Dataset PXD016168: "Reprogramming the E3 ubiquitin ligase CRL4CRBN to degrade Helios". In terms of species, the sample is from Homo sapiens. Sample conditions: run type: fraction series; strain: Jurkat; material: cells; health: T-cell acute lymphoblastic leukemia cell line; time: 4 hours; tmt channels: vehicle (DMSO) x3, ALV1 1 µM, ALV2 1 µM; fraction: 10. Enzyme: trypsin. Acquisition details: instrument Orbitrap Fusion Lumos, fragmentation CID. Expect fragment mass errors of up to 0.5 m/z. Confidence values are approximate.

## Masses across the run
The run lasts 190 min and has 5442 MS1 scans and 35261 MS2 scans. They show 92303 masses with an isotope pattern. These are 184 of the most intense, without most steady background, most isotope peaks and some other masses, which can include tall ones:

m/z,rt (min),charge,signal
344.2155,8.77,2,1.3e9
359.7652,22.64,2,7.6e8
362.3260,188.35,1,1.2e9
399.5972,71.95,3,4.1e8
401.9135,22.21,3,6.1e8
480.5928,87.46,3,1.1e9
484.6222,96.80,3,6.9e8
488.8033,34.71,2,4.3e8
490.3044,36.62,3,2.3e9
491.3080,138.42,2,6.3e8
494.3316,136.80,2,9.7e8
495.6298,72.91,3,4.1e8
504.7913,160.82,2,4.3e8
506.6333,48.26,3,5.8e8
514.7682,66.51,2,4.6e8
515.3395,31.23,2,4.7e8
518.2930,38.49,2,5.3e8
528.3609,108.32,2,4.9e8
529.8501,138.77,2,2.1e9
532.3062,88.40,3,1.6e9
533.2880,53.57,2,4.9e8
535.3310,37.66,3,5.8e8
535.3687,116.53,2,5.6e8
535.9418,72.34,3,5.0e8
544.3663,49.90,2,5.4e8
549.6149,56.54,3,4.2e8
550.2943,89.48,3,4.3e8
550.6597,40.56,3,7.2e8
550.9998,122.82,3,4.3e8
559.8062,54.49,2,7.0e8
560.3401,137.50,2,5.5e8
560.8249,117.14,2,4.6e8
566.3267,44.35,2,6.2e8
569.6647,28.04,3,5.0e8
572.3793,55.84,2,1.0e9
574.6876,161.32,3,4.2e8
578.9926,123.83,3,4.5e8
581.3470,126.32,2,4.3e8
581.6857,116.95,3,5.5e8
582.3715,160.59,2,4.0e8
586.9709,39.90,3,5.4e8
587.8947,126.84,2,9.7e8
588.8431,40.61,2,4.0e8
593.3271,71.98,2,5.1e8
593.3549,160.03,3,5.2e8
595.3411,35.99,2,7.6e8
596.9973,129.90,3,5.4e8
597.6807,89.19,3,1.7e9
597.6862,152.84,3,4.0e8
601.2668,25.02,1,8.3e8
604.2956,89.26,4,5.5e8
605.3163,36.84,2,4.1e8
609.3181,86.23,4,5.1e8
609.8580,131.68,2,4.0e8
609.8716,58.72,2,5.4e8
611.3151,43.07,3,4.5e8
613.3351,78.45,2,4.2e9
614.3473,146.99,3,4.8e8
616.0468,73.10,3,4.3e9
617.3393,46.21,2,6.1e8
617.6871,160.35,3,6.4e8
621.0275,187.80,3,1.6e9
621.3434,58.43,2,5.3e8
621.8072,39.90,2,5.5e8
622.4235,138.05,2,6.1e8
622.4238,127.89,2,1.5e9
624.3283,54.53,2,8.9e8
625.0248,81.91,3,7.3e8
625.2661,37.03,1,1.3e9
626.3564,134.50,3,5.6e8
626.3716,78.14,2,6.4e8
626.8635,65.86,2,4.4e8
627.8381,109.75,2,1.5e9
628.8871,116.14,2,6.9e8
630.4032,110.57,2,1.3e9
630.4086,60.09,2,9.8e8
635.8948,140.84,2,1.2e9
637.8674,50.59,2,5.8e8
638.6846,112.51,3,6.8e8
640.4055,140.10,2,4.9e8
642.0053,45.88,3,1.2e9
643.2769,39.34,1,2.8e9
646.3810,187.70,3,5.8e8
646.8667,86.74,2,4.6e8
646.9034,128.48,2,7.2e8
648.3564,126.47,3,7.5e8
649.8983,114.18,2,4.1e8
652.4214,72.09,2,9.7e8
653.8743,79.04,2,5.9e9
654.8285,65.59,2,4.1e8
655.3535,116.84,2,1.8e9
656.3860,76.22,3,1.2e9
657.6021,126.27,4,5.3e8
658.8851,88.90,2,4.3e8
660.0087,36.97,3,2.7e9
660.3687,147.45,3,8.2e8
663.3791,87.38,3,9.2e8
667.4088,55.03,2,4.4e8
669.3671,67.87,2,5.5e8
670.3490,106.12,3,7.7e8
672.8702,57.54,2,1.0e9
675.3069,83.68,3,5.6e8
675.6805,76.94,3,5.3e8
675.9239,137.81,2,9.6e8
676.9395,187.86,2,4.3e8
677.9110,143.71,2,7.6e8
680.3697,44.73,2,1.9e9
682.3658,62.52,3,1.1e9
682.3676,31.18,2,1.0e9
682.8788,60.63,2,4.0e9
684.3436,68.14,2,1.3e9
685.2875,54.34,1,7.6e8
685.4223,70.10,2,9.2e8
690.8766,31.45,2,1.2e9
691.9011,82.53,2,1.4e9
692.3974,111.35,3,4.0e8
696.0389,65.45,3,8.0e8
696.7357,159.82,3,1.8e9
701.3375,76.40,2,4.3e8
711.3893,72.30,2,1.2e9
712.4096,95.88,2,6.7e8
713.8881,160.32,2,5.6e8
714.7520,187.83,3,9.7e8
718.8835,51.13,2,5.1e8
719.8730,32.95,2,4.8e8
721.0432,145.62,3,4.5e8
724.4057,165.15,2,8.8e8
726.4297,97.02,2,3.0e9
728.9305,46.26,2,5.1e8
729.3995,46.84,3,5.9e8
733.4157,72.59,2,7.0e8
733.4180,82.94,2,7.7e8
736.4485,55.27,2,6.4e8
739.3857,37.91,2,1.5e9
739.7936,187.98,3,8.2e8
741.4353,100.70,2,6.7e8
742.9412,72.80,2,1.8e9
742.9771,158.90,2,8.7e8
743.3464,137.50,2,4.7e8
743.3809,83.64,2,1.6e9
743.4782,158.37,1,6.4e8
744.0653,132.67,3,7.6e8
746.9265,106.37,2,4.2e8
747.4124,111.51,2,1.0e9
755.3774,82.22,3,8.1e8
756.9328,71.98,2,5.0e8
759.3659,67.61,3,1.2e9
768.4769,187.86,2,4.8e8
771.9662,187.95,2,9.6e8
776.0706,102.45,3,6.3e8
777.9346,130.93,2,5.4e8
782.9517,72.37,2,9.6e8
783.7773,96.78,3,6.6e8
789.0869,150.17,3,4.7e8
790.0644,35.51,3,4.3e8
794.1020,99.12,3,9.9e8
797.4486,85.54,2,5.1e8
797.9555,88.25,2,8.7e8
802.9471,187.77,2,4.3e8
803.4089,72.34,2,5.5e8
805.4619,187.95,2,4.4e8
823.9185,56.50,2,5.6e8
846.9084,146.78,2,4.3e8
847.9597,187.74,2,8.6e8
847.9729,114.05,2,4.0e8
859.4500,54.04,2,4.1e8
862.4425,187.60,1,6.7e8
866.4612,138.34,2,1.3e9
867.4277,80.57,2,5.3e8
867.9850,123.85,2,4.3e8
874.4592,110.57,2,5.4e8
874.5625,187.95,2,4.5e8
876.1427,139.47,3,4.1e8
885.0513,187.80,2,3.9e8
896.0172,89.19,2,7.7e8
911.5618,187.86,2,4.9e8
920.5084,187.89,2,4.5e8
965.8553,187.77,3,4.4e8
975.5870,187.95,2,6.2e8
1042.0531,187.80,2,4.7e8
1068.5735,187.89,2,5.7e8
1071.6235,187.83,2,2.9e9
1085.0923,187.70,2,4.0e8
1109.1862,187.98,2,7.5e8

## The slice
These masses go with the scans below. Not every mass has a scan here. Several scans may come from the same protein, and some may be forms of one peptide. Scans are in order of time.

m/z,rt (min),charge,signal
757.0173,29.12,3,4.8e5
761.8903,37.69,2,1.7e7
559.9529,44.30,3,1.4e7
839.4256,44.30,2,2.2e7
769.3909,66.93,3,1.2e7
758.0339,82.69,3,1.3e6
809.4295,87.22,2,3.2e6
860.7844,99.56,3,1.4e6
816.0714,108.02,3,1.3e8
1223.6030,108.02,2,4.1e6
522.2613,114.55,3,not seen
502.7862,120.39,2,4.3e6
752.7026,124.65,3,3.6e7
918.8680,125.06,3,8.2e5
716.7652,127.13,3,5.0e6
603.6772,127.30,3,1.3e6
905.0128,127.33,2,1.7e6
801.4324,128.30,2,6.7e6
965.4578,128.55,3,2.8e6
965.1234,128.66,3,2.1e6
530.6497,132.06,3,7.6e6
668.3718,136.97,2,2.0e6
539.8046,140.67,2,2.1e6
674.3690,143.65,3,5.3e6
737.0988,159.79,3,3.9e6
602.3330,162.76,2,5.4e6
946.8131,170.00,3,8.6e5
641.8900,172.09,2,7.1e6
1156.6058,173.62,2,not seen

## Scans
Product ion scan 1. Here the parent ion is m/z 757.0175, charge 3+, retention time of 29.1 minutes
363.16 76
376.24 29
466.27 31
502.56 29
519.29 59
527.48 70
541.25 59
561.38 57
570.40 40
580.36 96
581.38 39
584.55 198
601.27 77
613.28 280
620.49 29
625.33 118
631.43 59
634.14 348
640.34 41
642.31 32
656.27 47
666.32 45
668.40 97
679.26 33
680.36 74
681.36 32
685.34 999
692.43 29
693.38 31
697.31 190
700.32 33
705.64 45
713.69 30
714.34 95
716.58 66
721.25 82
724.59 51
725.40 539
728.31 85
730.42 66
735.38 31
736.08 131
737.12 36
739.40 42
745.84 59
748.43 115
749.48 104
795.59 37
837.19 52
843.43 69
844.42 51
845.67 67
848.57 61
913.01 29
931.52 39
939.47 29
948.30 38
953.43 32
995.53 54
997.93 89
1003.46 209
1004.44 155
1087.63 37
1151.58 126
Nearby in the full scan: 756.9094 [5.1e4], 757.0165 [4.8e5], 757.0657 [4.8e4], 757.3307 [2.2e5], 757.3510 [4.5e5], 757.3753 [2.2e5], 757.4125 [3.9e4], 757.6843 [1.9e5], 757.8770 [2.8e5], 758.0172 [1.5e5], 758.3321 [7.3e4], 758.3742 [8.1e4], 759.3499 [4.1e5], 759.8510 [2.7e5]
Fragment annotation:
m/z 680.36: y6
m/z 843.43: y7
m/z 1003.46: y8
m/z 666.32: y11^2
m/z 466.27: b2
m/z 580.36: b3
m/z 584.55: b8^2
m/z 634.14: b9^2
m/z 795.59: b11^2
m/z 997.93: b15^2
m/z 581.38: b3 13C
m/z 681.36: y6 13C
m/z 1004.44: y8 13C
Possible identities:
  (+229.16)-VHNPC(+57.02)TDNVC(+57.02)YSM(+15.99)AVTR 0.99
Source protein: Signal-induced proliferation-associated 1-like protein 3 (SIPA1L3, O60292)

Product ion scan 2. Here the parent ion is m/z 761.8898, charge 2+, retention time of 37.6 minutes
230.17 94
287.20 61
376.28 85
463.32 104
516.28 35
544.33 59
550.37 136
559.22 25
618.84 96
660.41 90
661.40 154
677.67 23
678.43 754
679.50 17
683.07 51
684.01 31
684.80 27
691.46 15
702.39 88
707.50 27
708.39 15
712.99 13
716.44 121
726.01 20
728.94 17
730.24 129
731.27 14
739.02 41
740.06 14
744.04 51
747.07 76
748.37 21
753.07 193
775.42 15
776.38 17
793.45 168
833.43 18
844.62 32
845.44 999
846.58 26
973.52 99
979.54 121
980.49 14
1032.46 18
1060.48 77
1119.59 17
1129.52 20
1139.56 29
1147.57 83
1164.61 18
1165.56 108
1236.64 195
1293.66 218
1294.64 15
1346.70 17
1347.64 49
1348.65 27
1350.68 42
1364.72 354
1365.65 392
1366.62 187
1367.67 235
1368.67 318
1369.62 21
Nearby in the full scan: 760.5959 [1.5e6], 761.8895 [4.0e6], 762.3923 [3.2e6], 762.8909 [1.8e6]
Fragment annotation:
m/z 376.28: y1
m/z 463.32: y2
m/z 550.37: y3
m/z 678.43: y4
m/z 793.45: y5
m/z 979.54: y6
m/z 1139.56: y7
m/z 1236.64: y8
m/z 618.84: y8^2
m/z 287.20: b1
m/z 544.33: b3
m/z 730.24: b4
m/z 845.44: b5
m/z 973.52: b6
m/z 1060.48: b7
m/z 1147.57: b8
m/z 660.41: y4-18
m/z 661.40: y4-17
m/z 775.42: y5-18
m/z 1129.52: b8-18
m/z 516.28: a3
m/z 702.39: a4
m/z 753.07: precursor-18^2
m/z 679.50: y4 13C
m/z 731.27: b4 13C
m/z 846.58: b5 13C
m/z 980.49: y6 13C
Possible identities:
  (+229.16)-GPC(+57.02)WDQSSK(+229.16) 0.99
Source protein: PIN2/TERF1-interacting telomerase inhibitor 1 (PINX1, Q96BK5)

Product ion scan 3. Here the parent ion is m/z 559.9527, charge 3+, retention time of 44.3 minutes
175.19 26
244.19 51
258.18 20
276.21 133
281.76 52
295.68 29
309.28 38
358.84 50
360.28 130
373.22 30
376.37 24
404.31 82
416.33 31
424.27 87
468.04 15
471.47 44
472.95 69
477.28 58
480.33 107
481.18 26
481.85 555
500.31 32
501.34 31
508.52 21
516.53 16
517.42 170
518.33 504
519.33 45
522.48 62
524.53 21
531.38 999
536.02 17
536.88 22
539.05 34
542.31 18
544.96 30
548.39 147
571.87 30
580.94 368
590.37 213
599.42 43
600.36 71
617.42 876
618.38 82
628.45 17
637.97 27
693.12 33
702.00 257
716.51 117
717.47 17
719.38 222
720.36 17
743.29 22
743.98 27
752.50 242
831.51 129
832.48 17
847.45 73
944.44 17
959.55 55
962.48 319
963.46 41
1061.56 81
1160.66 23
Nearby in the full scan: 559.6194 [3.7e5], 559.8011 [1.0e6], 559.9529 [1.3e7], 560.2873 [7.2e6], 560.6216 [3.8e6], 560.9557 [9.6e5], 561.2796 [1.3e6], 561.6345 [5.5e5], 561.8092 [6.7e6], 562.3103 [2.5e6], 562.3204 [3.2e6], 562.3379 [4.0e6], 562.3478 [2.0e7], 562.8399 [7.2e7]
Fragment annotation:
m/z 175.19: y1
m/z 276.21: y2
m/z 404.31: y3
m/z 518.33: y4
m/z 617.42: y5
m/z 309.28: y5^2
m/z 716.51: y6
m/z 358.84: y6^2
m/z 831.51: y7
m/z 416.33: y7^2
m/z 959.55: y8
m/z 480.33: y8^2
m/z 544.96: y9^2
m/z 477.28: b2
m/z 590.37: b3
m/z 719.38: b4
m/z 360.28: b4^2
m/z 847.45: b5
m/z 424.27: b5^2
m/z 962.48: b6
m/z 481.85: b6^2
m/z 1061.56: b7
m/z 531.38: b7^2
m/z 1160.66: b8
m/z 580.94: b8^2
m/z 637.97: b9^2
m/z 702.00: b10^2
m/z 752.50: b11^2
m/z 500.31: y4-18
m/z 599.42: y5-18
m/z 600.36: y5-17
m/z 472.95: b6-18^2
m/z 522.48: b7-18^2
m/z 571.87: b8-18^2
m/z 519.33: y4 13C
m/z 618.38: y5 13C
m/z 717.47: y6 13C
m/z 720.36: b4 13C
m/z 832.48: y7 13C
m/z 963.46: b6 13C
Possible identities:
  (+229.16)-SC(+57.02)IEQDVVNQTR 0.99
Source protein: Gametocyte-specific factor 1 (GTSF1, Q8WW33)

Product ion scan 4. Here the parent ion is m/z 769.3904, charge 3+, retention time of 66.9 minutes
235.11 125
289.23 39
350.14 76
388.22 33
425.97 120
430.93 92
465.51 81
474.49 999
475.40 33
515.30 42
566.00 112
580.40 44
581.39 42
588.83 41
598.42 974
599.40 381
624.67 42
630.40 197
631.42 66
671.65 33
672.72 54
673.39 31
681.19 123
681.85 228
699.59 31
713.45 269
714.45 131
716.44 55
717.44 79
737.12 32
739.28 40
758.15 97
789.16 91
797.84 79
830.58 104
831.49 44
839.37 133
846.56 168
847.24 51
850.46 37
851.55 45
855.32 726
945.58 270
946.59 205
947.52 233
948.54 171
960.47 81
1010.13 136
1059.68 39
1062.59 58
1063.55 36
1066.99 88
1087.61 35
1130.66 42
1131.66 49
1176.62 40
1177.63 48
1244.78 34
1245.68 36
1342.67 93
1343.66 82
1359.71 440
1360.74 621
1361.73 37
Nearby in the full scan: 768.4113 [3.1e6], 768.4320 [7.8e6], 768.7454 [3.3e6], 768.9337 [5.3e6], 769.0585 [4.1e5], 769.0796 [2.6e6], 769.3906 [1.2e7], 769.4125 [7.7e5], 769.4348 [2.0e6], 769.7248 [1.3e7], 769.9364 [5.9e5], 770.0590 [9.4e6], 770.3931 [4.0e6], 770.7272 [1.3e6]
Fragment annotation:
m/z 289.23: y2
m/z 388.22: y3
m/z 598.42: y5
m/z 713.45: y6
m/z 850.46: y7
m/z 425.97: y7^2
m/z 947.52: y8
m/z 474.49: y8^2
m/z 1062.59: y9
m/z 1176.62: y10
m/z 588.83: y10^2
m/z 681.19: y12^2
m/z 839.37: y15^2
m/z 515.30: b3
m/z 630.40: b4
m/z 717.44: b5
m/z 830.58: b6
m/z 945.58: b7
m/z 1059.68: b8
m/z 1130.66: b9
m/z 566.00: b9^2
m/z 1244.78: b10
m/z 1359.71: b11
m/z 855.32: b14^2
m/z 1066.99: b18^2
m/z 1342.67: b11-17
m/z 599.40: y5 13C
m/z 631.42: b4 13C
m/z 714.45: y6 13C
m/z 831.49: b6 13C
m/z 946.59: b7 13C
m/z 948.54: y8 13C
m/z 1063.55: y9 13C
m/z 1343.66: b11-17 13C
Possible identities:
  (+229.16)-TLADSLDNANDPHDPIVNR 0.99
Source protein: DIS3-like exonuclease 1 (DIS3L, Q8TF46)

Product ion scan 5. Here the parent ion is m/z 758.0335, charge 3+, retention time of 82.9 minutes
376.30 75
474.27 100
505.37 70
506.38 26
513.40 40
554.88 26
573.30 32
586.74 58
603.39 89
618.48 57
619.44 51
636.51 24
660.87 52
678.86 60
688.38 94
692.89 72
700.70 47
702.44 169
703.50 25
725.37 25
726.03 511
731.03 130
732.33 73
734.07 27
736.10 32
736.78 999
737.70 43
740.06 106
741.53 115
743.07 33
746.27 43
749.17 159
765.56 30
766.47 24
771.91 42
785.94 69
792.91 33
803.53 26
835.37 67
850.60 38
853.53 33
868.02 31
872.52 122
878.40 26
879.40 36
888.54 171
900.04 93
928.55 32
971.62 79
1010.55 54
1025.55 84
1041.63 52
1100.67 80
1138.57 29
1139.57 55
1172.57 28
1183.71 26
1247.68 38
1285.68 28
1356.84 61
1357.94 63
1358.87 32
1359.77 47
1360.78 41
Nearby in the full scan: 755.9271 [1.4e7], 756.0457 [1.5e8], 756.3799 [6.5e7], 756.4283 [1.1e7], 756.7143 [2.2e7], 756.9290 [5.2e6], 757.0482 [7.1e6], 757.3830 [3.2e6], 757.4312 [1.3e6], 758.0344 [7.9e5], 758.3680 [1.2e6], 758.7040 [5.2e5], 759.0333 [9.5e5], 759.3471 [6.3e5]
Fragment annotation:
m/z 474.27: y4
m/z 603.39: y5
m/z 702.44: y6
m/z 888.54: y7
m/z 1025.55: y8
m/z 513.40: y8^2
m/z 1172.57: y9
m/z 586.74: y9^2
m/z 792.91: y13^2
m/z 850.60: y14^2
m/z 573.30: b3
m/z 688.38: b4
m/z 872.52: b6
m/z 971.62: b7
m/z 1100.67: b8
m/z 1247.68: b9
m/z 785.94: b11^2
m/z 900.04: b13^2
m/z 928.55: b14^2
m/z 749.17: y12-17^2
m/z 741.53: b5-18
m/z 703.50: y6 13C
Possible identities:
  (+229.16)-EVDDALVEM(+15.99)HWVEGQNR 0.99
Source protein: RNA N(6)-adenosine-methyltransferase METTL16 (METTL16, Q86W50)

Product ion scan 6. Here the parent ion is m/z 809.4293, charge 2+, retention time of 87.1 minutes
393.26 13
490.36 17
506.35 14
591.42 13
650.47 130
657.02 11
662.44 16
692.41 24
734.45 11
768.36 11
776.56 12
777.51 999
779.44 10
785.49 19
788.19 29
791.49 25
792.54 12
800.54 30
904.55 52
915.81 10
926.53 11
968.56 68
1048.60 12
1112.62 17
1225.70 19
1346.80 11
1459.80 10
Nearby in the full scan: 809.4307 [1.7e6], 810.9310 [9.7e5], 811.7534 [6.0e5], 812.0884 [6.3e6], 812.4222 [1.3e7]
Fragment annotation:
m/z 650.47: y6
m/z 393.26: b1
m/z 506.35: b2
m/z 692.41: b4
m/z 968.56: b6
m/z 800.54: precursor-18^2
Possible identities:
  (+229.16)-YLGEM(+15.99)EPPALPR 0.99
Source protein: Telomere length regulation protein TEL2 homolog (TELO2, Q9Y4R8)

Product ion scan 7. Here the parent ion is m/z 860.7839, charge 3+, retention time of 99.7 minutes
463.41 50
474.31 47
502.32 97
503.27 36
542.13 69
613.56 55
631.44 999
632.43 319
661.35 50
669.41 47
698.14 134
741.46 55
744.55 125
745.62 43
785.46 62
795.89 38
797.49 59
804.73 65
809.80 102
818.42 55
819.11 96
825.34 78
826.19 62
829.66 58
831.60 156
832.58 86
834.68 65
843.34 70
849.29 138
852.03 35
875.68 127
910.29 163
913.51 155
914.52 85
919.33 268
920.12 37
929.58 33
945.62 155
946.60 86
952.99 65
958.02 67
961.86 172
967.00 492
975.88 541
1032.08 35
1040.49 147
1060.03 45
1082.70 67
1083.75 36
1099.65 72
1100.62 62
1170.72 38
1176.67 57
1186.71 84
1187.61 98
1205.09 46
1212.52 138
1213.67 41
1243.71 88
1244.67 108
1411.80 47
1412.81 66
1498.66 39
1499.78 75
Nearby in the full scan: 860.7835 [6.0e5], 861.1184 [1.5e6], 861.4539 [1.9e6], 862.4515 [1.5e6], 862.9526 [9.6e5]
Fragment annotation:
m/z 463.41: y2
m/z 631.44: y4
m/z 744.55: y5
m/z 831.60: y6
m/z 945.62: y7
m/z 1082.70: y8
m/z 669.41: y11^2
m/z 698.14: y12^2
m/z 834.68: y14^2
m/z 1040.49: y17^2
m/z 502.32: b3
m/z 785.46: b5
m/z 913.51: b6
m/z 1099.65: b7
m/z 1186.71: b8
m/z 1243.71: b9
m/z 1411.80: b11
m/z 1498.66: b12
m/z 818.42: b13^2
m/z 875.68: b14^2
m/z 919.33: b15^2
m/z 975.88: b16^2
m/z 474.31: a3
m/z 503.27: b3 13C
m/z 632.43: y4 13C
m/z 745.62: y5 13C
m/z 832.58: y6 13C
m/z 914.52: b6 13C
m/z 946.60: y7 13C
m/z 1083.75: y8 13C
m/z 1100.62: b7 13C
Possible identities:
  (+229.16)-SNAPWQWSGPASHNSLPASK(+229.16) 0.99
Source protein: Signal-induced proliferation-associated 1-like protein 3 (SIPA1L3, O60292)

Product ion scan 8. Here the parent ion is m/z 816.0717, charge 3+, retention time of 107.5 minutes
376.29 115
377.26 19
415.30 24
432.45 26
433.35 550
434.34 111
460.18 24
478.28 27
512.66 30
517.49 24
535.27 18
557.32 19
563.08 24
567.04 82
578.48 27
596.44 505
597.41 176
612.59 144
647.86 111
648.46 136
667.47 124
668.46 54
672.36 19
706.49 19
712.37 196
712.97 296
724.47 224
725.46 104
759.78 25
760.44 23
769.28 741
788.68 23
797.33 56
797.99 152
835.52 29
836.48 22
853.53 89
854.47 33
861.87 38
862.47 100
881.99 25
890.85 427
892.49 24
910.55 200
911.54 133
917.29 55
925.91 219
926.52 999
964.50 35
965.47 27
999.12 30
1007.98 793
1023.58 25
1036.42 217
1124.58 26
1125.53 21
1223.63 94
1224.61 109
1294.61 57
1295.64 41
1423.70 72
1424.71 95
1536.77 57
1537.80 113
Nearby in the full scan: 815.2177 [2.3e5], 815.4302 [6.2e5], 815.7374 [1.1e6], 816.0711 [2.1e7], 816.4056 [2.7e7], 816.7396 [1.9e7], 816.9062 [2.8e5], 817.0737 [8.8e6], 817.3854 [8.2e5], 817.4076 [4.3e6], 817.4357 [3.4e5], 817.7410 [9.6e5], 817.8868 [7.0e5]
Fragment annotation:
m/z 376.29: y1
m/z 433.35: y2
m/z 596.44: y3
m/z 667.47: y4
m/z 724.47: y5
m/z 853.53: y6
m/z 910.55: y7
m/z 1023.58: y8
m/z 612.59: y10^2
m/z 672.36: b4
m/z 964.50: b6
m/z 1124.58: b7
m/z 1294.61: b9
m/z 647.86: b9^2
m/z 1423.70: b10
m/z 712.37: b10^2
m/z 1536.77: b11
m/z 769.28: b11^2
m/z 861.87: b13^2
m/z 890.85: b14^2
m/z 925.91: b15^2
m/z 1036.42: b17^2
m/z 415.30: y2-18
m/z 578.48: y3-18
m/z 706.49: y5-18
m/z 892.49: y7-18
m/z 1223.63: b8 or y10
m/z 377.26: y1 13C
m/z 434.34: y2 13C
m/z 597.41: y3 13C
m/z 668.46: y4 13C
m/z 725.46: y5 13C
m/z 854.47: y6 13C
m/z 911.54: y7 13C
m/z 965.47: b6 13C
m/z 1125.53: b7 13C
m/z 1295.64: b9 13C
Possible identities:
  (+229.16)-ADQQYEC(+57.02)VAEIGEGAYGK(+229.16) 0.99
Source protein: Cyclin-dependent kinase 6 (CDK6, Q00534)

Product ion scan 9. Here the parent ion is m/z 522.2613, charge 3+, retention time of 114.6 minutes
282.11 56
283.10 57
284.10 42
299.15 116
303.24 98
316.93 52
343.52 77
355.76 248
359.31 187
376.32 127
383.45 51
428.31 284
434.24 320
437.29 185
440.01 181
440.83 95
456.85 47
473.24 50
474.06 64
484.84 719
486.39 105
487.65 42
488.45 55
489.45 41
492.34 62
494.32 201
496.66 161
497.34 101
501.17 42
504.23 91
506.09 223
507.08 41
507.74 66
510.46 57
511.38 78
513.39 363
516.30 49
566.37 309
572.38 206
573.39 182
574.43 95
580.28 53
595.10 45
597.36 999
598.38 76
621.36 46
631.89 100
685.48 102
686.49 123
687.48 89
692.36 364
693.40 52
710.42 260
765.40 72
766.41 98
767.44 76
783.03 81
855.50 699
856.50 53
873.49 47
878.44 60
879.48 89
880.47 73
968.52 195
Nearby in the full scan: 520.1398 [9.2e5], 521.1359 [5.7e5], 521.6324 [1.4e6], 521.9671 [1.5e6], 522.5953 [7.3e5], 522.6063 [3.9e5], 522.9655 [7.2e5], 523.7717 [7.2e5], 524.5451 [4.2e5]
Fragment annotation:
m/z 303.24: y2
m/z 434.24: y3
m/z 597.36: y4
m/z 299.15: y4^2
m/z 710.42: y5
m/z 355.76: y5^2
m/z 873.49: y6
m/z 437.29: y6^2
m/z 492.34: b2
m/z 621.36: b3
m/z 692.36: b4
m/z 855.50: b5
m/z 428.31: b5^2
m/z 968.52: b6
m/z 484.84: b6^2
m/z 566.37: b7^2
m/z 631.89: b8^2
m/z 580.28: y4-17
m/z 598.38: y4 13C
m/z 856.50: b5 13C
Possible identities:
  (+229.16)-FDEAYIYMQR 0.99
Source protein: Tetratricopeptide repeat protein 19, mitochondrial (TTC19, Q6DKK2)

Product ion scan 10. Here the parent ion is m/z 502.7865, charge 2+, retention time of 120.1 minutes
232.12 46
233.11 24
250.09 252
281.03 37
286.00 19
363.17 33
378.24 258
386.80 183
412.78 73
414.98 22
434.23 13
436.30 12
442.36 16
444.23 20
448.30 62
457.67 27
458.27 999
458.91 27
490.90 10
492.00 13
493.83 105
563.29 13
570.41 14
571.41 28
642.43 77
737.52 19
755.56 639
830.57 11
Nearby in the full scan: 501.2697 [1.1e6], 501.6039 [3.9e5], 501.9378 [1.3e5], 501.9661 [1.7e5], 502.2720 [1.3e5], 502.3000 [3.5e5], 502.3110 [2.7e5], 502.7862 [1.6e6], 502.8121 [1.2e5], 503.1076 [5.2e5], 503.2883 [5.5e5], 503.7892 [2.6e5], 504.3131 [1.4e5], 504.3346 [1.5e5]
Fragment annotation:
m/z 250.09: y2
m/z 363.17: y3
m/z 442.36: b2
m/z 571.41: b3
m/z 642.43: b4
m/z 755.56: b5
m/z 232.12: y2-18
m/z 737.52: b5-18
m/z 493.83: precursor-18^2
Possible identities:
  (+229.16)-LVEALC(+57.02)A 0.98
Source protein: Small ribosomal subunit protein eS12 (RPS12, P25398) (or a close relative)

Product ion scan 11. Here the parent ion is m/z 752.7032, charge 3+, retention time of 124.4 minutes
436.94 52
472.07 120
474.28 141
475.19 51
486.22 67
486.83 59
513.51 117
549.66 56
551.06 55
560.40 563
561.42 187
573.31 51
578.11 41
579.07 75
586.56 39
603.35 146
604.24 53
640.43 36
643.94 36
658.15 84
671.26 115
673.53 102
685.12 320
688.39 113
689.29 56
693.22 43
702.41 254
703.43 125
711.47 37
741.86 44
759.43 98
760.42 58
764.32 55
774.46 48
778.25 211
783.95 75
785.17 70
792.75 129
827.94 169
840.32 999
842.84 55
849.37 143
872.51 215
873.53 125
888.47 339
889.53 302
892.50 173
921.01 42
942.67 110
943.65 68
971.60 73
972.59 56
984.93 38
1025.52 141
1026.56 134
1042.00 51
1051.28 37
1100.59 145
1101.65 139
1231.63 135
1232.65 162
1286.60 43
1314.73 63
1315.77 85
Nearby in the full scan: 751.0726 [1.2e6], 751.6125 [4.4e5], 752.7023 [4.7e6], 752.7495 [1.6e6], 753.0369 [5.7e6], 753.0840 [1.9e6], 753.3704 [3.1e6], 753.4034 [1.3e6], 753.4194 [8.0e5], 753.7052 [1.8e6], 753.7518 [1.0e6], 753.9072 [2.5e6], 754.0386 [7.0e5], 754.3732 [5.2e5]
Against scan 5, this peptide measures about 15.99 Da lighter. The peaks in common include scan 5's b7, b8, y4, y5, y6, y7, y8 and y8^2. Moved by the same mass, divided by the ion's charge: scan 5's b9 to 1231.63, b11^2 to 778.25.
Fragment annotation:
m/z 474.28: y4
m/z 603.35: y5
m/z 702.41: y6
m/z 888.47: y7
m/z 1025.52: y8
m/z 513.51: y8^2
m/z 573.31: b3
m/z 688.39: b4
m/z 759.43: b5
m/z 872.51: b6
m/z 971.60: b7
m/z 1100.59: b8
m/z 551.06: b8^2
m/z 1231.63: b9
m/z 685.12: b10^2
m/z 778.25: b11^2
m/z 475.19: y4 13C
m/z 604.24: y5 13C
m/z 689.29: b4 13C
m/z 703.43: y6 13C
m/z 760.42: b5 13C
m/z 873.53: b6 13C
m/z 972.59: b7 13C
Possible identities:
  (+229.16)-EVDDALVEMHWVEGQNR 0.99
Source protein: RNA N(6)-adenosine-methyltransferase METTL16 (METTL16, Q86W50)

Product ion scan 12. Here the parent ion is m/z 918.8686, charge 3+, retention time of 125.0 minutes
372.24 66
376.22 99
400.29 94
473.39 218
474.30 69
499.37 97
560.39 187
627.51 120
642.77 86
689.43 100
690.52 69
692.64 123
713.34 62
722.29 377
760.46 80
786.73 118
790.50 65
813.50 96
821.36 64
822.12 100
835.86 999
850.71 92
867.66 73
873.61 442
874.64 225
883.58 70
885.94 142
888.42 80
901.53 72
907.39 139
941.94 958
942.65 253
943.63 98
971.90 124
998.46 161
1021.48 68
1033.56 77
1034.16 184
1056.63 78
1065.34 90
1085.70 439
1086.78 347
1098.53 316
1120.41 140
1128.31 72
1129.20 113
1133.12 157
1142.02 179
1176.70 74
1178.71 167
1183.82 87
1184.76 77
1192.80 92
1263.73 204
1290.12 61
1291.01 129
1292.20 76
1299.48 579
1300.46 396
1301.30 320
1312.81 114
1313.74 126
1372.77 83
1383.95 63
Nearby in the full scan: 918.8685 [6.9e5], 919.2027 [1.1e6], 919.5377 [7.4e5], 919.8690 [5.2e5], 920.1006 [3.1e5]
Fragment annotation:
m/z 376.22: y1
m/z 473.39: y2
m/z 560.39: y3
m/z 689.43: y4
m/z 760.46: y5
m/z 873.61: y6
m/z 1085.70: y8
m/z 722.29: y9^2
m/z 786.73: y10^2
m/z 850.71: y11^2
m/z 907.39: y12^2
m/z 971.90: y13^2
m/z 1021.48: y14^2
m/z 400.29: b2
m/z 499.37: b3
m/z 627.51: b4
m/z 813.50: b6
m/z 942.65: b7
m/z 1183.82: b9
m/z 1312.81: b10
m/z 835.86: b11^2
m/z 941.94: b13^2
m/z 998.46: b14^2
m/z 1033.56: b15^2
m/z 1098.53: b16^2
m/z 1142.02: b17^2
m/z 474.30: y2 13C
m/z 874.64: y6 13C
m/z 943.63: b7 13C
m/z 1086.78: y8 13C
m/z 1184.76: b9 13C
Possible identities:
  (+229.16)-GLVQSVELQEK(+229.16)PDLAESPK(+229.16) 0.99
Source protein: Ribosomal RNA-processing protein 7 homolog A (RRP7A, Q9Y3A4)

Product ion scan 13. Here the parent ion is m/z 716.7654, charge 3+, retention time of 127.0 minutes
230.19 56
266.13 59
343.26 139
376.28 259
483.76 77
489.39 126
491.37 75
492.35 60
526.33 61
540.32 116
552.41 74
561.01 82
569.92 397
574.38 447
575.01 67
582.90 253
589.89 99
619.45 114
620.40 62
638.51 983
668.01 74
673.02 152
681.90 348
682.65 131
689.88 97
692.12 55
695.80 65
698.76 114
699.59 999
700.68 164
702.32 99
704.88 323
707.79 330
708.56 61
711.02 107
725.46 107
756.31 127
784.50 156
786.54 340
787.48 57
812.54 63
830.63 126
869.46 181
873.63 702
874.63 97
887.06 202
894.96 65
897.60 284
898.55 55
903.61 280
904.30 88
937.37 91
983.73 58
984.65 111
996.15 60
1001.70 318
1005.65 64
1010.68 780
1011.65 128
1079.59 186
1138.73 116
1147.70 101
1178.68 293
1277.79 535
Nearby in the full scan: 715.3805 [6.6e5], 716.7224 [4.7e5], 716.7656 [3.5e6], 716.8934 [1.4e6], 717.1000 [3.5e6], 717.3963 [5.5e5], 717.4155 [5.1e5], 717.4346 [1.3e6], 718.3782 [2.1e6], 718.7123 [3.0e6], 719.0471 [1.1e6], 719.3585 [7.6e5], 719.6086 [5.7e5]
Fragment annotation:
m/z 376.28: y1
m/z 489.39: y2
m/z 699.59: y4
m/z 786.54: y5
m/z 873.63: y6
m/z 1001.70: y7
m/z 1138.73: y8
m/z 569.92: y8^2
m/z 903.61: y14^2
m/z 343.26: b1
m/z 784.50: b5
m/z 897.60: b6
m/z 1010.68: b7
m/z 1147.70: b8
m/z 574.38: b8^2
m/z 638.51: b9^2
m/z 681.90: b10^2
m/z 725.46: b11^2
m/z 830.63: b13^2
m/z 887.06: b14^2
m/z 983.73: y7-18
m/z 984.65: y7-17
m/z 561.01: y8-18^2
m/z 673.02: b10-18^2
m/z 711.02: precursor-18^3
m/z 700.68: y4 13C
m/z 787.48: y5 13C
m/z 874.63: y6 13C
m/z 898.55: b6 13C
m/z 1011.65: b7 13C
Possible identities:
  (+229.16)-IPNTELIHQSSPLLK(+229.16) 0.99
Source protein: DIS3-like exonuclease 1 (DIS3L, Q8TF46)

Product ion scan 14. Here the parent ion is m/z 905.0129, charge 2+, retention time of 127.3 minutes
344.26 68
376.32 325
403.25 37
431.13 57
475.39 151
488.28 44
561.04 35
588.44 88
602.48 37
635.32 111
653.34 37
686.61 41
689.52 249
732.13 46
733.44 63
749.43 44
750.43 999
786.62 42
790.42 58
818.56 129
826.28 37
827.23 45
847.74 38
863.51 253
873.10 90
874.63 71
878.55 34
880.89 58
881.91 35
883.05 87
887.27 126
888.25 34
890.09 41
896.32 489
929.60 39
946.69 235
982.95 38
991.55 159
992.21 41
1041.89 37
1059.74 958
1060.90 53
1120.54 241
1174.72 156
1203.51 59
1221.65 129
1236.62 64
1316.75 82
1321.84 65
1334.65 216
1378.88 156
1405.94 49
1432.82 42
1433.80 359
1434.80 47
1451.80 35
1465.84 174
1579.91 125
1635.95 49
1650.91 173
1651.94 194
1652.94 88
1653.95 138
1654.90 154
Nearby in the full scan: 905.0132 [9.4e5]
Fragment annotation:
m/z 376.32: y1
m/z 475.39: y2
m/z 588.44: y3
m/z 689.52: y4
m/z 818.56: y5
m/z 946.69: y6
m/z 1059.74: y7
m/z 1174.72: y8
m/z 1321.84: y9
m/z 1378.88: y10
m/z 1465.84: y11
m/z 344.26: b1
m/z 488.28: b3
m/z 635.32: b4
m/z 750.43: b5
m/z 863.51: b6
m/z 991.55: b7
m/z 1120.54: b8
m/z 1221.65: b9
m/z 1334.65: b10
m/z 1433.80: b11
m/z 929.60: y6-17
m/z 1203.51: b9-18
m/z 1316.75: b10-18
m/z 403.25: a2
m/z 896.32: precursor-18^2
m/z 1060.90: y7 13C
m/z 1434.80: b11 13C
Possible identities:
  (+229.16)-NSGFDLQETLVK(+229.16) 0.99
Source protein: T-complex protein 1 subunit zeta (CCT6A, P40227)

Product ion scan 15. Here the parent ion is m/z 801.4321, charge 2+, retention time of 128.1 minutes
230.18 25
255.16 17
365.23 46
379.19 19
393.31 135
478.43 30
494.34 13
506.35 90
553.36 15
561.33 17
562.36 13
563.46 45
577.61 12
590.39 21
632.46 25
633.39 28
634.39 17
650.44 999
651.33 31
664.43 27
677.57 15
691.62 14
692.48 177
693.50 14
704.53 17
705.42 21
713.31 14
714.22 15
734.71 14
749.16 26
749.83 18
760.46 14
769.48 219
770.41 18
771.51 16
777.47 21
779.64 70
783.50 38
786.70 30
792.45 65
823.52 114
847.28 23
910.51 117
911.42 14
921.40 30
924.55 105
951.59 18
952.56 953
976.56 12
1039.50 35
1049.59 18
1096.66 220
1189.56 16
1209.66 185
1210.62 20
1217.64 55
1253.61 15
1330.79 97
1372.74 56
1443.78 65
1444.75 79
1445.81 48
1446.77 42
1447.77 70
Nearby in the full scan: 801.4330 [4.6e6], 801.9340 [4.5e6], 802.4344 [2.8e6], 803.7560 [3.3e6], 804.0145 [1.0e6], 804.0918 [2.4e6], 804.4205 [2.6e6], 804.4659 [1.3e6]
Relative to scan 6, the neutral mass is about 15.99 Da lighter. Shared peaks include scan 6's b1, b2, b4 and y6. Shifted by that mass: that scan's b6 to 952.56.
Fragment annotation:
m/z 650.44: y6
m/z 779.64: y7
m/z 910.51: y8
m/z 1039.50: y9
m/z 1096.66: y10
m/z 1209.66: y11
m/z 393.31: b1
m/z 506.35: b2
m/z 563.46: b3
m/z 692.48: b4
m/z 823.52: b5
m/z 952.56: b6
m/z 1049.59: b7
m/z 1217.64: b9
m/z 1330.79: b10
m/z 632.46: y6-18
m/z 633.39: y6-17
m/z 365.23: a1
m/z 478.43: a2
m/z 664.43: a4
m/z 924.55: a6
m/z 792.45: precursor-18^2
m/z 651.33: y6 13C
m/z 693.50: b4 13C
m/z 911.42: y8 13C
m/z 1210.62: y11 13C
Possible identities:
  (+229.16)-YLGEMEPPALPR 0.99
Source protein: Telomere length regulation protein TEL2 homolog (TELO2, Q9Y4R8)

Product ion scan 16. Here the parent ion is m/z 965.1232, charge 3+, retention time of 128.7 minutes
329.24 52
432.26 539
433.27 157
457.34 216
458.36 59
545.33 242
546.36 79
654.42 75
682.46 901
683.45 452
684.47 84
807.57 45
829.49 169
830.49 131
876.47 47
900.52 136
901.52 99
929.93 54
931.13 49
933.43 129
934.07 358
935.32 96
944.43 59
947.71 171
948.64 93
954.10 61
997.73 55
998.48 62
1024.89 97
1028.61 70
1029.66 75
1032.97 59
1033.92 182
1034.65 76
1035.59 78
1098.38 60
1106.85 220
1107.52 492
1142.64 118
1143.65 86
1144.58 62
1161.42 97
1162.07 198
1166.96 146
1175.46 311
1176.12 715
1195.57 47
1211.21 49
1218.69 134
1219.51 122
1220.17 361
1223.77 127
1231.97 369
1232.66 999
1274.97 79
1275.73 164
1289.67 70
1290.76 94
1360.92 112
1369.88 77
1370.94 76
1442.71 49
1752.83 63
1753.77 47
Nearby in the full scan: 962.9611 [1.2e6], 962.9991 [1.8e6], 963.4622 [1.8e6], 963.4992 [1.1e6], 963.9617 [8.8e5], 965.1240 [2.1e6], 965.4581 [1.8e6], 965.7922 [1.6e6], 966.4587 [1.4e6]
Fragment annotation:
m/z 432.26: y3
m/z 545.33: y4
m/z 829.49: y6
m/z 900.52: y7
m/z 1028.61: y8
m/z 1142.64: y9
m/z 1289.67: y10
m/z 329.24: b1
m/z 457.34: b2
m/z 947.71: b7
m/z 1034.65: b8
m/z 933.43: b14^2
m/z 997.73: b15^2
m/z 1032.97: b16^2
m/z 1175.46: b18^2
m/z 1231.97: b19^2
m/z 654.42: a4
m/z 682.46: b4 or y5
m/z 1106.85: b17^2 or y18^2
m/z 433.27: y3 13C
m/z 458.36: b2 13C
m/z 546.36: y4 13C
m/z 901.52: y7 13C
m/z 948.64: b7 13C
m/z 1143.65: y9 13C
Possible identities:
  (+229.16)-VQPQPPASC(+57.02)SC(+57.02)YFNQAFHLPC(+57.02)R 0.99
Source protein: Zinc finger SWIM domain-containing protein 1 (ZSWIM1, Q9BR11)

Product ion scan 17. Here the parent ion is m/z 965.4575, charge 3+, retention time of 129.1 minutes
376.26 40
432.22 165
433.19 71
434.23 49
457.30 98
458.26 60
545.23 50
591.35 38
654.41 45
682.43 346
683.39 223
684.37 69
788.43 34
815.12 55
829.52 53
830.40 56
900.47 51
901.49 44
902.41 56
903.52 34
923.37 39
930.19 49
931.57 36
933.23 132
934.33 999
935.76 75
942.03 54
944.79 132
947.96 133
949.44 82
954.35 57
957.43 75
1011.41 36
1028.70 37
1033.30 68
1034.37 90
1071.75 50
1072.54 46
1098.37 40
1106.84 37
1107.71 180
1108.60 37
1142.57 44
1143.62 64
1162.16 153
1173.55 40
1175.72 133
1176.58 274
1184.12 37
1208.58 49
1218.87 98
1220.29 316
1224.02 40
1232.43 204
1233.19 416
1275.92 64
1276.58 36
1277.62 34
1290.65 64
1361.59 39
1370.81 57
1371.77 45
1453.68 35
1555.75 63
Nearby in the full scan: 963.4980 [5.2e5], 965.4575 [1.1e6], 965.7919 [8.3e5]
Fragment annotation:
m/z 432.22: y3
m/z 545.23: y4
m/z 829.52: y6
m/z 900.47: y7
m/z 1142.57: y9
m/z 1218.87: y20^2
m/z 457.30: b2
m/z 933.23: b14^2
m/z 1176.58: b9-18
m/z 654.41: a4
m/z 682.43: b4 or y5
Possible identities:
  (+229.16)-VQPQPPASC(+57.02)SC(+57.02)YFNQAFHLPC(+57.02)R as its M+1 isotope 0.75
  (+229.16)-VQPQPPASC(+57.02)SC(+57.02)YFN(+0.98)QAFHLPC(+57.02)R 0.15
A deamidated peptide is hard to tell from a heavier isotope of the unmodified one.
Source protein: Zinc finger SWIM domain-containing protein 1 (ZSWIM1, Q9BR11)

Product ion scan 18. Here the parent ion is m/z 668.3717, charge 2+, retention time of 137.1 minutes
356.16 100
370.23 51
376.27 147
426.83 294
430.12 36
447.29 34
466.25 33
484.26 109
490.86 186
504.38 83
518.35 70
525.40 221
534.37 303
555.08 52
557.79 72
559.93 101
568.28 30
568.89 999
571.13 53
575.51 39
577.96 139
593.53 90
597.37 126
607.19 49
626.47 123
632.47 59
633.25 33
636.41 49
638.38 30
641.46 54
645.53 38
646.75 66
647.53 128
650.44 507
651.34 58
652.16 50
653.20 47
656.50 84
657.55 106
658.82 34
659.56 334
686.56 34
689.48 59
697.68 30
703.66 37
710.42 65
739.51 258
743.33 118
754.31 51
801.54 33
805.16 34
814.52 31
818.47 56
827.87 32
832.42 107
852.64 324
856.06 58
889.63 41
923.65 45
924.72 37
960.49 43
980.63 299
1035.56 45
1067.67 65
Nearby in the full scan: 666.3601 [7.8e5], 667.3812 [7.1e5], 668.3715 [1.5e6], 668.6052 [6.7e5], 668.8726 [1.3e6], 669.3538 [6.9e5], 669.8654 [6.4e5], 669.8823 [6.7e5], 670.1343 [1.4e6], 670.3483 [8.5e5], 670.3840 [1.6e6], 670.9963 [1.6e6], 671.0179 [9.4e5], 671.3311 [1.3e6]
Fragment annotation:
m/z 356.16: y3
m/z 484.26: y4
m/z 597.37: y5
m/z 710.42: y6
m/z 1035.56: y9
m/z 626.47: b4
m/z 739.51: b5
m/z 852.64: b6
m/z 980.63: b7
m/z 1067.67: b8
m/z 466.25: y4-18
m/z 370.23: a2
m/z 659.56: precursor-18^2
Possible identities:
  (+229.16)-APEVLLQSSY 0.99
Source protein: Cyclin-dependent kinase 6 (CDK6, Q00534)

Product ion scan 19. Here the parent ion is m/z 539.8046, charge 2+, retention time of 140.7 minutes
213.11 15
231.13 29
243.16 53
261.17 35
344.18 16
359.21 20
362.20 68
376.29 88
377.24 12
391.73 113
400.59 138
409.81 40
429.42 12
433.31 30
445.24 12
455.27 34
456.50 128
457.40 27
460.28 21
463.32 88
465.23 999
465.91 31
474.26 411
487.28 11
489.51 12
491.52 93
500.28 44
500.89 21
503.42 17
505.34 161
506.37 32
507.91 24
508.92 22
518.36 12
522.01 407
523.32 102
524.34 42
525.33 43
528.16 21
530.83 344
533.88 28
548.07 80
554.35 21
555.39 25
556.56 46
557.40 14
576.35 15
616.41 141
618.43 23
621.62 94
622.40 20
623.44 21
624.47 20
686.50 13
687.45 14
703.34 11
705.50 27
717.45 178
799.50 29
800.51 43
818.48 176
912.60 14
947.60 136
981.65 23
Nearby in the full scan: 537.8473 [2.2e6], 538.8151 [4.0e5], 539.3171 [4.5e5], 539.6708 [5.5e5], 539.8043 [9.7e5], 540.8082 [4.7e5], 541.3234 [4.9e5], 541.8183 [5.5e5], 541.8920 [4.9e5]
Fragment annotation:
m/z 261.17: y2
m/z 463.32: y4
m/z 616.41: b3
m/z 717.45: b4
m/z 818.48: b5
m/z 947.60: b6
m/z 243.16: y2-18
m/z 800.51: b5-18
m/z 530.83: precursor-18^2
Possible identities:
  (+229.16)-C(+57.02)LLTTEL 0.98
Source protein: Band 4.1-like protein 5 (EPB41L5, Q9HCM4)

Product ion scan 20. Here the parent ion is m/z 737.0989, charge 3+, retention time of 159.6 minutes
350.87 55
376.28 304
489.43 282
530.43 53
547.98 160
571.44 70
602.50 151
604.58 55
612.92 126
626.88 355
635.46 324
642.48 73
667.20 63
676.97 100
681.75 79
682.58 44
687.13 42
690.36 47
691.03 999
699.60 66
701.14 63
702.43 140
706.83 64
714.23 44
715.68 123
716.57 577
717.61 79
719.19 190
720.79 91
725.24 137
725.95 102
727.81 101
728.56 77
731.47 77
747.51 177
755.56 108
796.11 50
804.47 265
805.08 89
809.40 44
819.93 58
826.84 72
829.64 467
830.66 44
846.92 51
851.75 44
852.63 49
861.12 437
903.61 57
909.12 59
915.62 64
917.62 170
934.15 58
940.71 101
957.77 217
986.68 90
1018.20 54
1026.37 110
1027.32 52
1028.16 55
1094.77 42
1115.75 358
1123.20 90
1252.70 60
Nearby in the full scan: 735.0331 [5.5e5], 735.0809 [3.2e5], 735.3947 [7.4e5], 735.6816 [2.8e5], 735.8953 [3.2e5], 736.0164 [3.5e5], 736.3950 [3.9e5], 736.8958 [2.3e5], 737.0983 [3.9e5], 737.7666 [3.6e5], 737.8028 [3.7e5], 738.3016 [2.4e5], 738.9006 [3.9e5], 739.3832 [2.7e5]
Against scan 10, the neutral mass is about 1204.72 Da heavier. Shared peaks include scan 10's b3, b4 and b5.
Fragment annotation:
m/z 376.28: y1
m/z 489.43: y2
m/z 602.50: y3
m/z 716.57: y4
m/z 829.64: y5
m/z 957.77: y6
m/z 1094.77: y7
m/z 547.98: y7^2
m/z 727.81: y10^2
m/z 819.93: y12^2
m/z 934.15: y14^2
m/z 571.44: b3
m/z 642.48: b4
m/z 755.56: b5
m/z 915.62: b6
m/z 986.68: b7
m/z 1115.75: b8
m/z 1252.70: b9
m/z 626.88: b9^2
m/z 691.03: b10^2
m/z 747.51: b11^2
m/z 804.47: b12^2
m/z 861.12: b13^2
m/z 917.62: b14^2
m/z 699.60: y4-17
m/z 940.71: y6-17
m/z 719.19: y10-18^2
m/z 717.61: y4 13C
m/z 830.66: y5 13C
Possible identities:
  (+229.16)-LVEALC(+57.02)AEHQINLIK(+229.16) 0.99
Source protein: Small ribosomal subunit protein eS12 (RPS12, P25398)

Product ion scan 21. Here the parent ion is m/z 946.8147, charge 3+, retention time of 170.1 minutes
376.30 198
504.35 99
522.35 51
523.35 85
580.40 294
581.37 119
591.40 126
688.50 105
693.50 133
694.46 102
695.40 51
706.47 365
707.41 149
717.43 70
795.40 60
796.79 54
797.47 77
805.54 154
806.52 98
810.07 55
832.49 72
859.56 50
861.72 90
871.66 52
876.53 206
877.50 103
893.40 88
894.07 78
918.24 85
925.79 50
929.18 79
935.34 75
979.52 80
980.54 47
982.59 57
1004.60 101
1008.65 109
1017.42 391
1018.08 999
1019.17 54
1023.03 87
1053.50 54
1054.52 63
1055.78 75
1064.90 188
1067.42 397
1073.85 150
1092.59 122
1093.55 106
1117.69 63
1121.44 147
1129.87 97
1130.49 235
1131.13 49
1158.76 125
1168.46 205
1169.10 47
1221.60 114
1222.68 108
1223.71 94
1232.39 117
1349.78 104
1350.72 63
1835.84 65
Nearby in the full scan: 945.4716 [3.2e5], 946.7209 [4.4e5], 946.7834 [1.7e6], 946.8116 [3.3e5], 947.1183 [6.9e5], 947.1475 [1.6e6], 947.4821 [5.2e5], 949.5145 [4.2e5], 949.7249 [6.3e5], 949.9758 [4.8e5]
Fragment annotation:
m/z 376.30: y1
m/z 504.35: y2
m/z 591.40: y3
m/z 706.47: y4
m/z 805.54: y5
m/z 876.53: y6
m/z 1004.60: y7
m/z 1117.69: y8
m/z 688.50: y10^2
m/z 717.43: b4
m/z 832.49: b5
m/z 979.52: b6
m/z 1092.59: b7
m/z 1221.60: b8
m/z 1349.78: b9
m/z 796.79: b11^2
m/z 861.72: b12^2
m/z 918.24: b13^2
m/z 1017.42: b15^2
m/z 1067.42: b16^2
m/z 1168.46: b18^2
m/z 1232.39: b19^2
m/z 859.56: y6-17
m/z 1008.65: b15-18^2
m/z 707.41: y4 13C
m/z 806.52: y5 13C
m/z 877.50: y6 13C
m/z 980.54: b6 13C
m/z 1093.55: b7 13C
m/z 1222.68: b8 13C
m/z 1350.72: b9 13C
Possible identities:
  (+229.16)-MQEVDFLEQNEELQAVDSQK(+229.16) 0.99
Source protein: Zinc finger protein 644 (ZNF644, Q9H582)

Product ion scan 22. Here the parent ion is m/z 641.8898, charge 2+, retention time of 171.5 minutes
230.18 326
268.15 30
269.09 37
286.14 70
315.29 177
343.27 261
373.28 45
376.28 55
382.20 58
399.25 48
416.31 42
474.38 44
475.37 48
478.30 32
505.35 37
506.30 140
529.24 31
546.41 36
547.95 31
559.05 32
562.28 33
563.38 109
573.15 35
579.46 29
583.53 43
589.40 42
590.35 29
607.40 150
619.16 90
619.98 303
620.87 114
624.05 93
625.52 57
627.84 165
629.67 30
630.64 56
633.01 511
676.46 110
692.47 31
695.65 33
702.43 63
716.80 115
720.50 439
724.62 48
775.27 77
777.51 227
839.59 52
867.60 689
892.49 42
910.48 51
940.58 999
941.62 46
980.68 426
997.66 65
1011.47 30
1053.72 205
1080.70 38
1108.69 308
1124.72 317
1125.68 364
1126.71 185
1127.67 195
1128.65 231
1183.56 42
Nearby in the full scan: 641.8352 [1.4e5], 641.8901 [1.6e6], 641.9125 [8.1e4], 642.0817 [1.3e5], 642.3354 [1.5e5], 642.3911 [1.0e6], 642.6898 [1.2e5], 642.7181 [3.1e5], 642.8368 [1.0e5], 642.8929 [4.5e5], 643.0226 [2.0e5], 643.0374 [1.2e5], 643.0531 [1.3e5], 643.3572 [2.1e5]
Fragment annotation:
m/z 416.31: y3
m/z 563.38: y4
m/z 676.46: y5
m/z 777.51: y6
m/z 940.58: y7
m/z 343.27: b1
m/z 506.30: b2
m/z 607.40: b3
m/z 720.50: b4
m/z 867.60: b5
m/z 980.68: b6
m/z 1108.69: b7
m/z 286.14: y2-17
m/z 399.25: y3-17
m/z 546.41: y4-17
m/z 589.40: b3-18
m/z 702.43: b4-18
m/z 315.29: a1
m/z 478.30: a2
m/z 579.46: a3
m/z 692.47: a4
m/z 839.59: a5
m/z 1080.70: a7
m/z 633.01: precursor-18^2
m/z 941.62: y7 13C
Possible identities:
  (+229.16)-IYTLFLQR 0.99
Source protein: Triacylglycerol hydrolase DDHD2 (DDHD2, O94830)

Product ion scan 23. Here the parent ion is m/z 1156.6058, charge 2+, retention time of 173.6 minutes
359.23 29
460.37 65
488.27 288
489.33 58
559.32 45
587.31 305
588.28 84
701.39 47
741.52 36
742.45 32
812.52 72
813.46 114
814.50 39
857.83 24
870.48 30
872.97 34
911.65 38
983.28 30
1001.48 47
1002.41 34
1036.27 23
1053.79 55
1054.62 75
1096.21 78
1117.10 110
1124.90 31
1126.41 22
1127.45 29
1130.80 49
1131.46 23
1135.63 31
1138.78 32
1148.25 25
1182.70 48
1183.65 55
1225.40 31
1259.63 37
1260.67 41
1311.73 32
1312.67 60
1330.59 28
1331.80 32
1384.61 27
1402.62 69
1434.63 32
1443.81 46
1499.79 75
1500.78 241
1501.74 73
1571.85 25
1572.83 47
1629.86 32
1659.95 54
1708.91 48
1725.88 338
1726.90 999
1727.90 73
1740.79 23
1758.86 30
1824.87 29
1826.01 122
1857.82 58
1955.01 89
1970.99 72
Fragment annotation:
m/z 741.52: y7
m/z 812.52: y8
m/z 911.65: y9
m/z 1053.79: y11
m/z 1182.70: y12
m/z 1311.73: y13
m/z 1499.79: y15
m/z 1725.88: y17
m/z 1824.87: y18
m/z 359.23: b1
m/z 488.27: b2
m/z 587.31: b3
m/z 813.46: b5
m/z 870.48: b6
m/z 1001.48: b7
m/z 1259.63: b9
m/z 1330.59: b10
m/z 1500.78: b12
m/z 1571.85: b13
m/z 1708.91: y17-17
m/z 1312.67: b10-18
m/z 1384.61: b11-17
m/z 1740.79: b15-17
m/z 460.37: a2
m/z 559.32: a3
m/z 489.33: b2 13C
m/z 588.28: b3 13C
m/z 814.50: b5 13C
m/z 1002.41: b7 13C
m/z 1501.74: b12 13C
Possible identities:
  (+229.16)-EEVPEGMEEAAVASVVLPAR 0.99
Source protein: Bcl-2-like protein 13 (BCL2L13, Q9BXK5)

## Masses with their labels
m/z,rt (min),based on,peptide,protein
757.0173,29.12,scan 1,(+229.16)-VHNPC(+57.02)TDNVC(+57.02)YSM(+15.99)AVTR,SIPA1L3
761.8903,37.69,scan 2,(+229.16)-GPC(+57.02)WDQSSK(+229.16),PINX1
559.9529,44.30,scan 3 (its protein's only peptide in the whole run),(+229.16)-SC(+57.02)IEQDVVNQTR,GTSF1 (rests on one peptide)
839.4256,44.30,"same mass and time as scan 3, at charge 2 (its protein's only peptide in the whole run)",(+229.16)-SC(+57.02)IEQDVVNQTR,GTSF1 (rests on one peptide)
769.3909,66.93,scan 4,(+229.16)-TLADSLDNANDPHDPIVNR,DIS3L
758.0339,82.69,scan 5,(+229.16)-EVDDALVEM(+15.99)HWVEGQNR,METTL16
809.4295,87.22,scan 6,(+229.16)-YLGEM(+15.99)EPPALPR,TELO2
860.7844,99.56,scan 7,(+229.16)-SNAPWQWSGPASHNSLPASK(+229.16),SIPA1L3
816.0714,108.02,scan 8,(+229.16)-ADQQYEC(+57.02)VAEIGEGAYGK(+229.16),CDK6
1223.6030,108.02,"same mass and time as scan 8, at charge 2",(+229.16)-ADQQYEC(+57.02)VAEIGEGAYGK(+229.16),CDK6
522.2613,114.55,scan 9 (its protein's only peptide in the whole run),(+229.16)-FDEAYIYMQR,TTC19 (rests on one peptide)
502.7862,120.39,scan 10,(+229.16)-LVEALC(+57.02)A,RPS12 (or a close relative)
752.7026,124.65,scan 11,(+229.16)-EVDDALVEMHWVEGQNR,METTL16
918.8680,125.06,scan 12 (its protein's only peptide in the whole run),(+229.16)-GLVQSVELQEK(+229.16)PDLAESPK(+229.16),RRP7A (rests on one peptide)
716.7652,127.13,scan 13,(+229.16)-IPNTELIHQSSPLLK(+229.16),DIS3L
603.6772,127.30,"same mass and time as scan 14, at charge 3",(+229.16)-NSGFDLQETLVK(+229.16),CCT6A
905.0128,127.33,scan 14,(+229.16)-NSGFDLQETLVK(+229.16),CCT6A
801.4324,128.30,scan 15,(+229.16)-YLGEMEPPALPR,TELO2
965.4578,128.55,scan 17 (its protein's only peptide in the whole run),(+229.16)-VQPQPPASC(+57.02)SC(+57.02)YFNQAFHLPC(+57.02)R as its M+1 isotope (uncertain),ZSWIM1 (rests on one peptide)
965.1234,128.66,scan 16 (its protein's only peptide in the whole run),(+229.16)-VQPQPPASC(+57.02)SC(+57.02)YFNQAFHLPC(+57.02)R,ZSWIM1 (rests on one peptide)
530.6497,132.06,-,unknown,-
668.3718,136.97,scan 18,(+229.16)-APEVLLQSSY,CDK6
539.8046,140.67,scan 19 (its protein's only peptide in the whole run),(+229.16)-C(+57.02)LLTTEL,EPB41L5 (rests on one peptide)
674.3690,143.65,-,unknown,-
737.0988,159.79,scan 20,(+229.16)-LVEALC(+57.02)AEHQINLIK(+229.16),RPS12
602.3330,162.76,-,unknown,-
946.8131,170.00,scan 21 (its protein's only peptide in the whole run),(+229.16)-MQEVDFLEQNEELQAVDSQK(+229.16),ZNF644 (rests on one peptide)
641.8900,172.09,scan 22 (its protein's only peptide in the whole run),(+229.16)-IYTLFLQR,DDHD2 (rests on one peptide)
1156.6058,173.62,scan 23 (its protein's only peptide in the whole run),(+229.16)-EEVPEGMEEAAVASVVLPAR,BCL2L13 (rests on one peptide)

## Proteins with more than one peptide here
- Scans 1 and 7: 2 peptides of Signal-induced proliferation-associated 1-like protein 3 (SIPA1L3, O60292). These scans cover residues 753-769 and 1078-1097 of its 1781 residues.
- Scans 4 and 13: 2 peptides of DIS3-like exonuclease 1 (DIS3L, Q8TF46). These scans cover residues 738-756 and 979-993 of its 1054 residues.
- Scans 8 and 18: 2 peptides of Cyclin-dependent kinase 6 (CDK6, Q00534). These scans cover residues 9-26 and 187-196 of its 326 residues.
- Scans 10 and 20: 2 peptides of Small ribosomal subunit protein eS12 (RPS12, P25398). These scans cover residues 64-78 of its 132 residues. 1 of the peptides could also come from a close relative.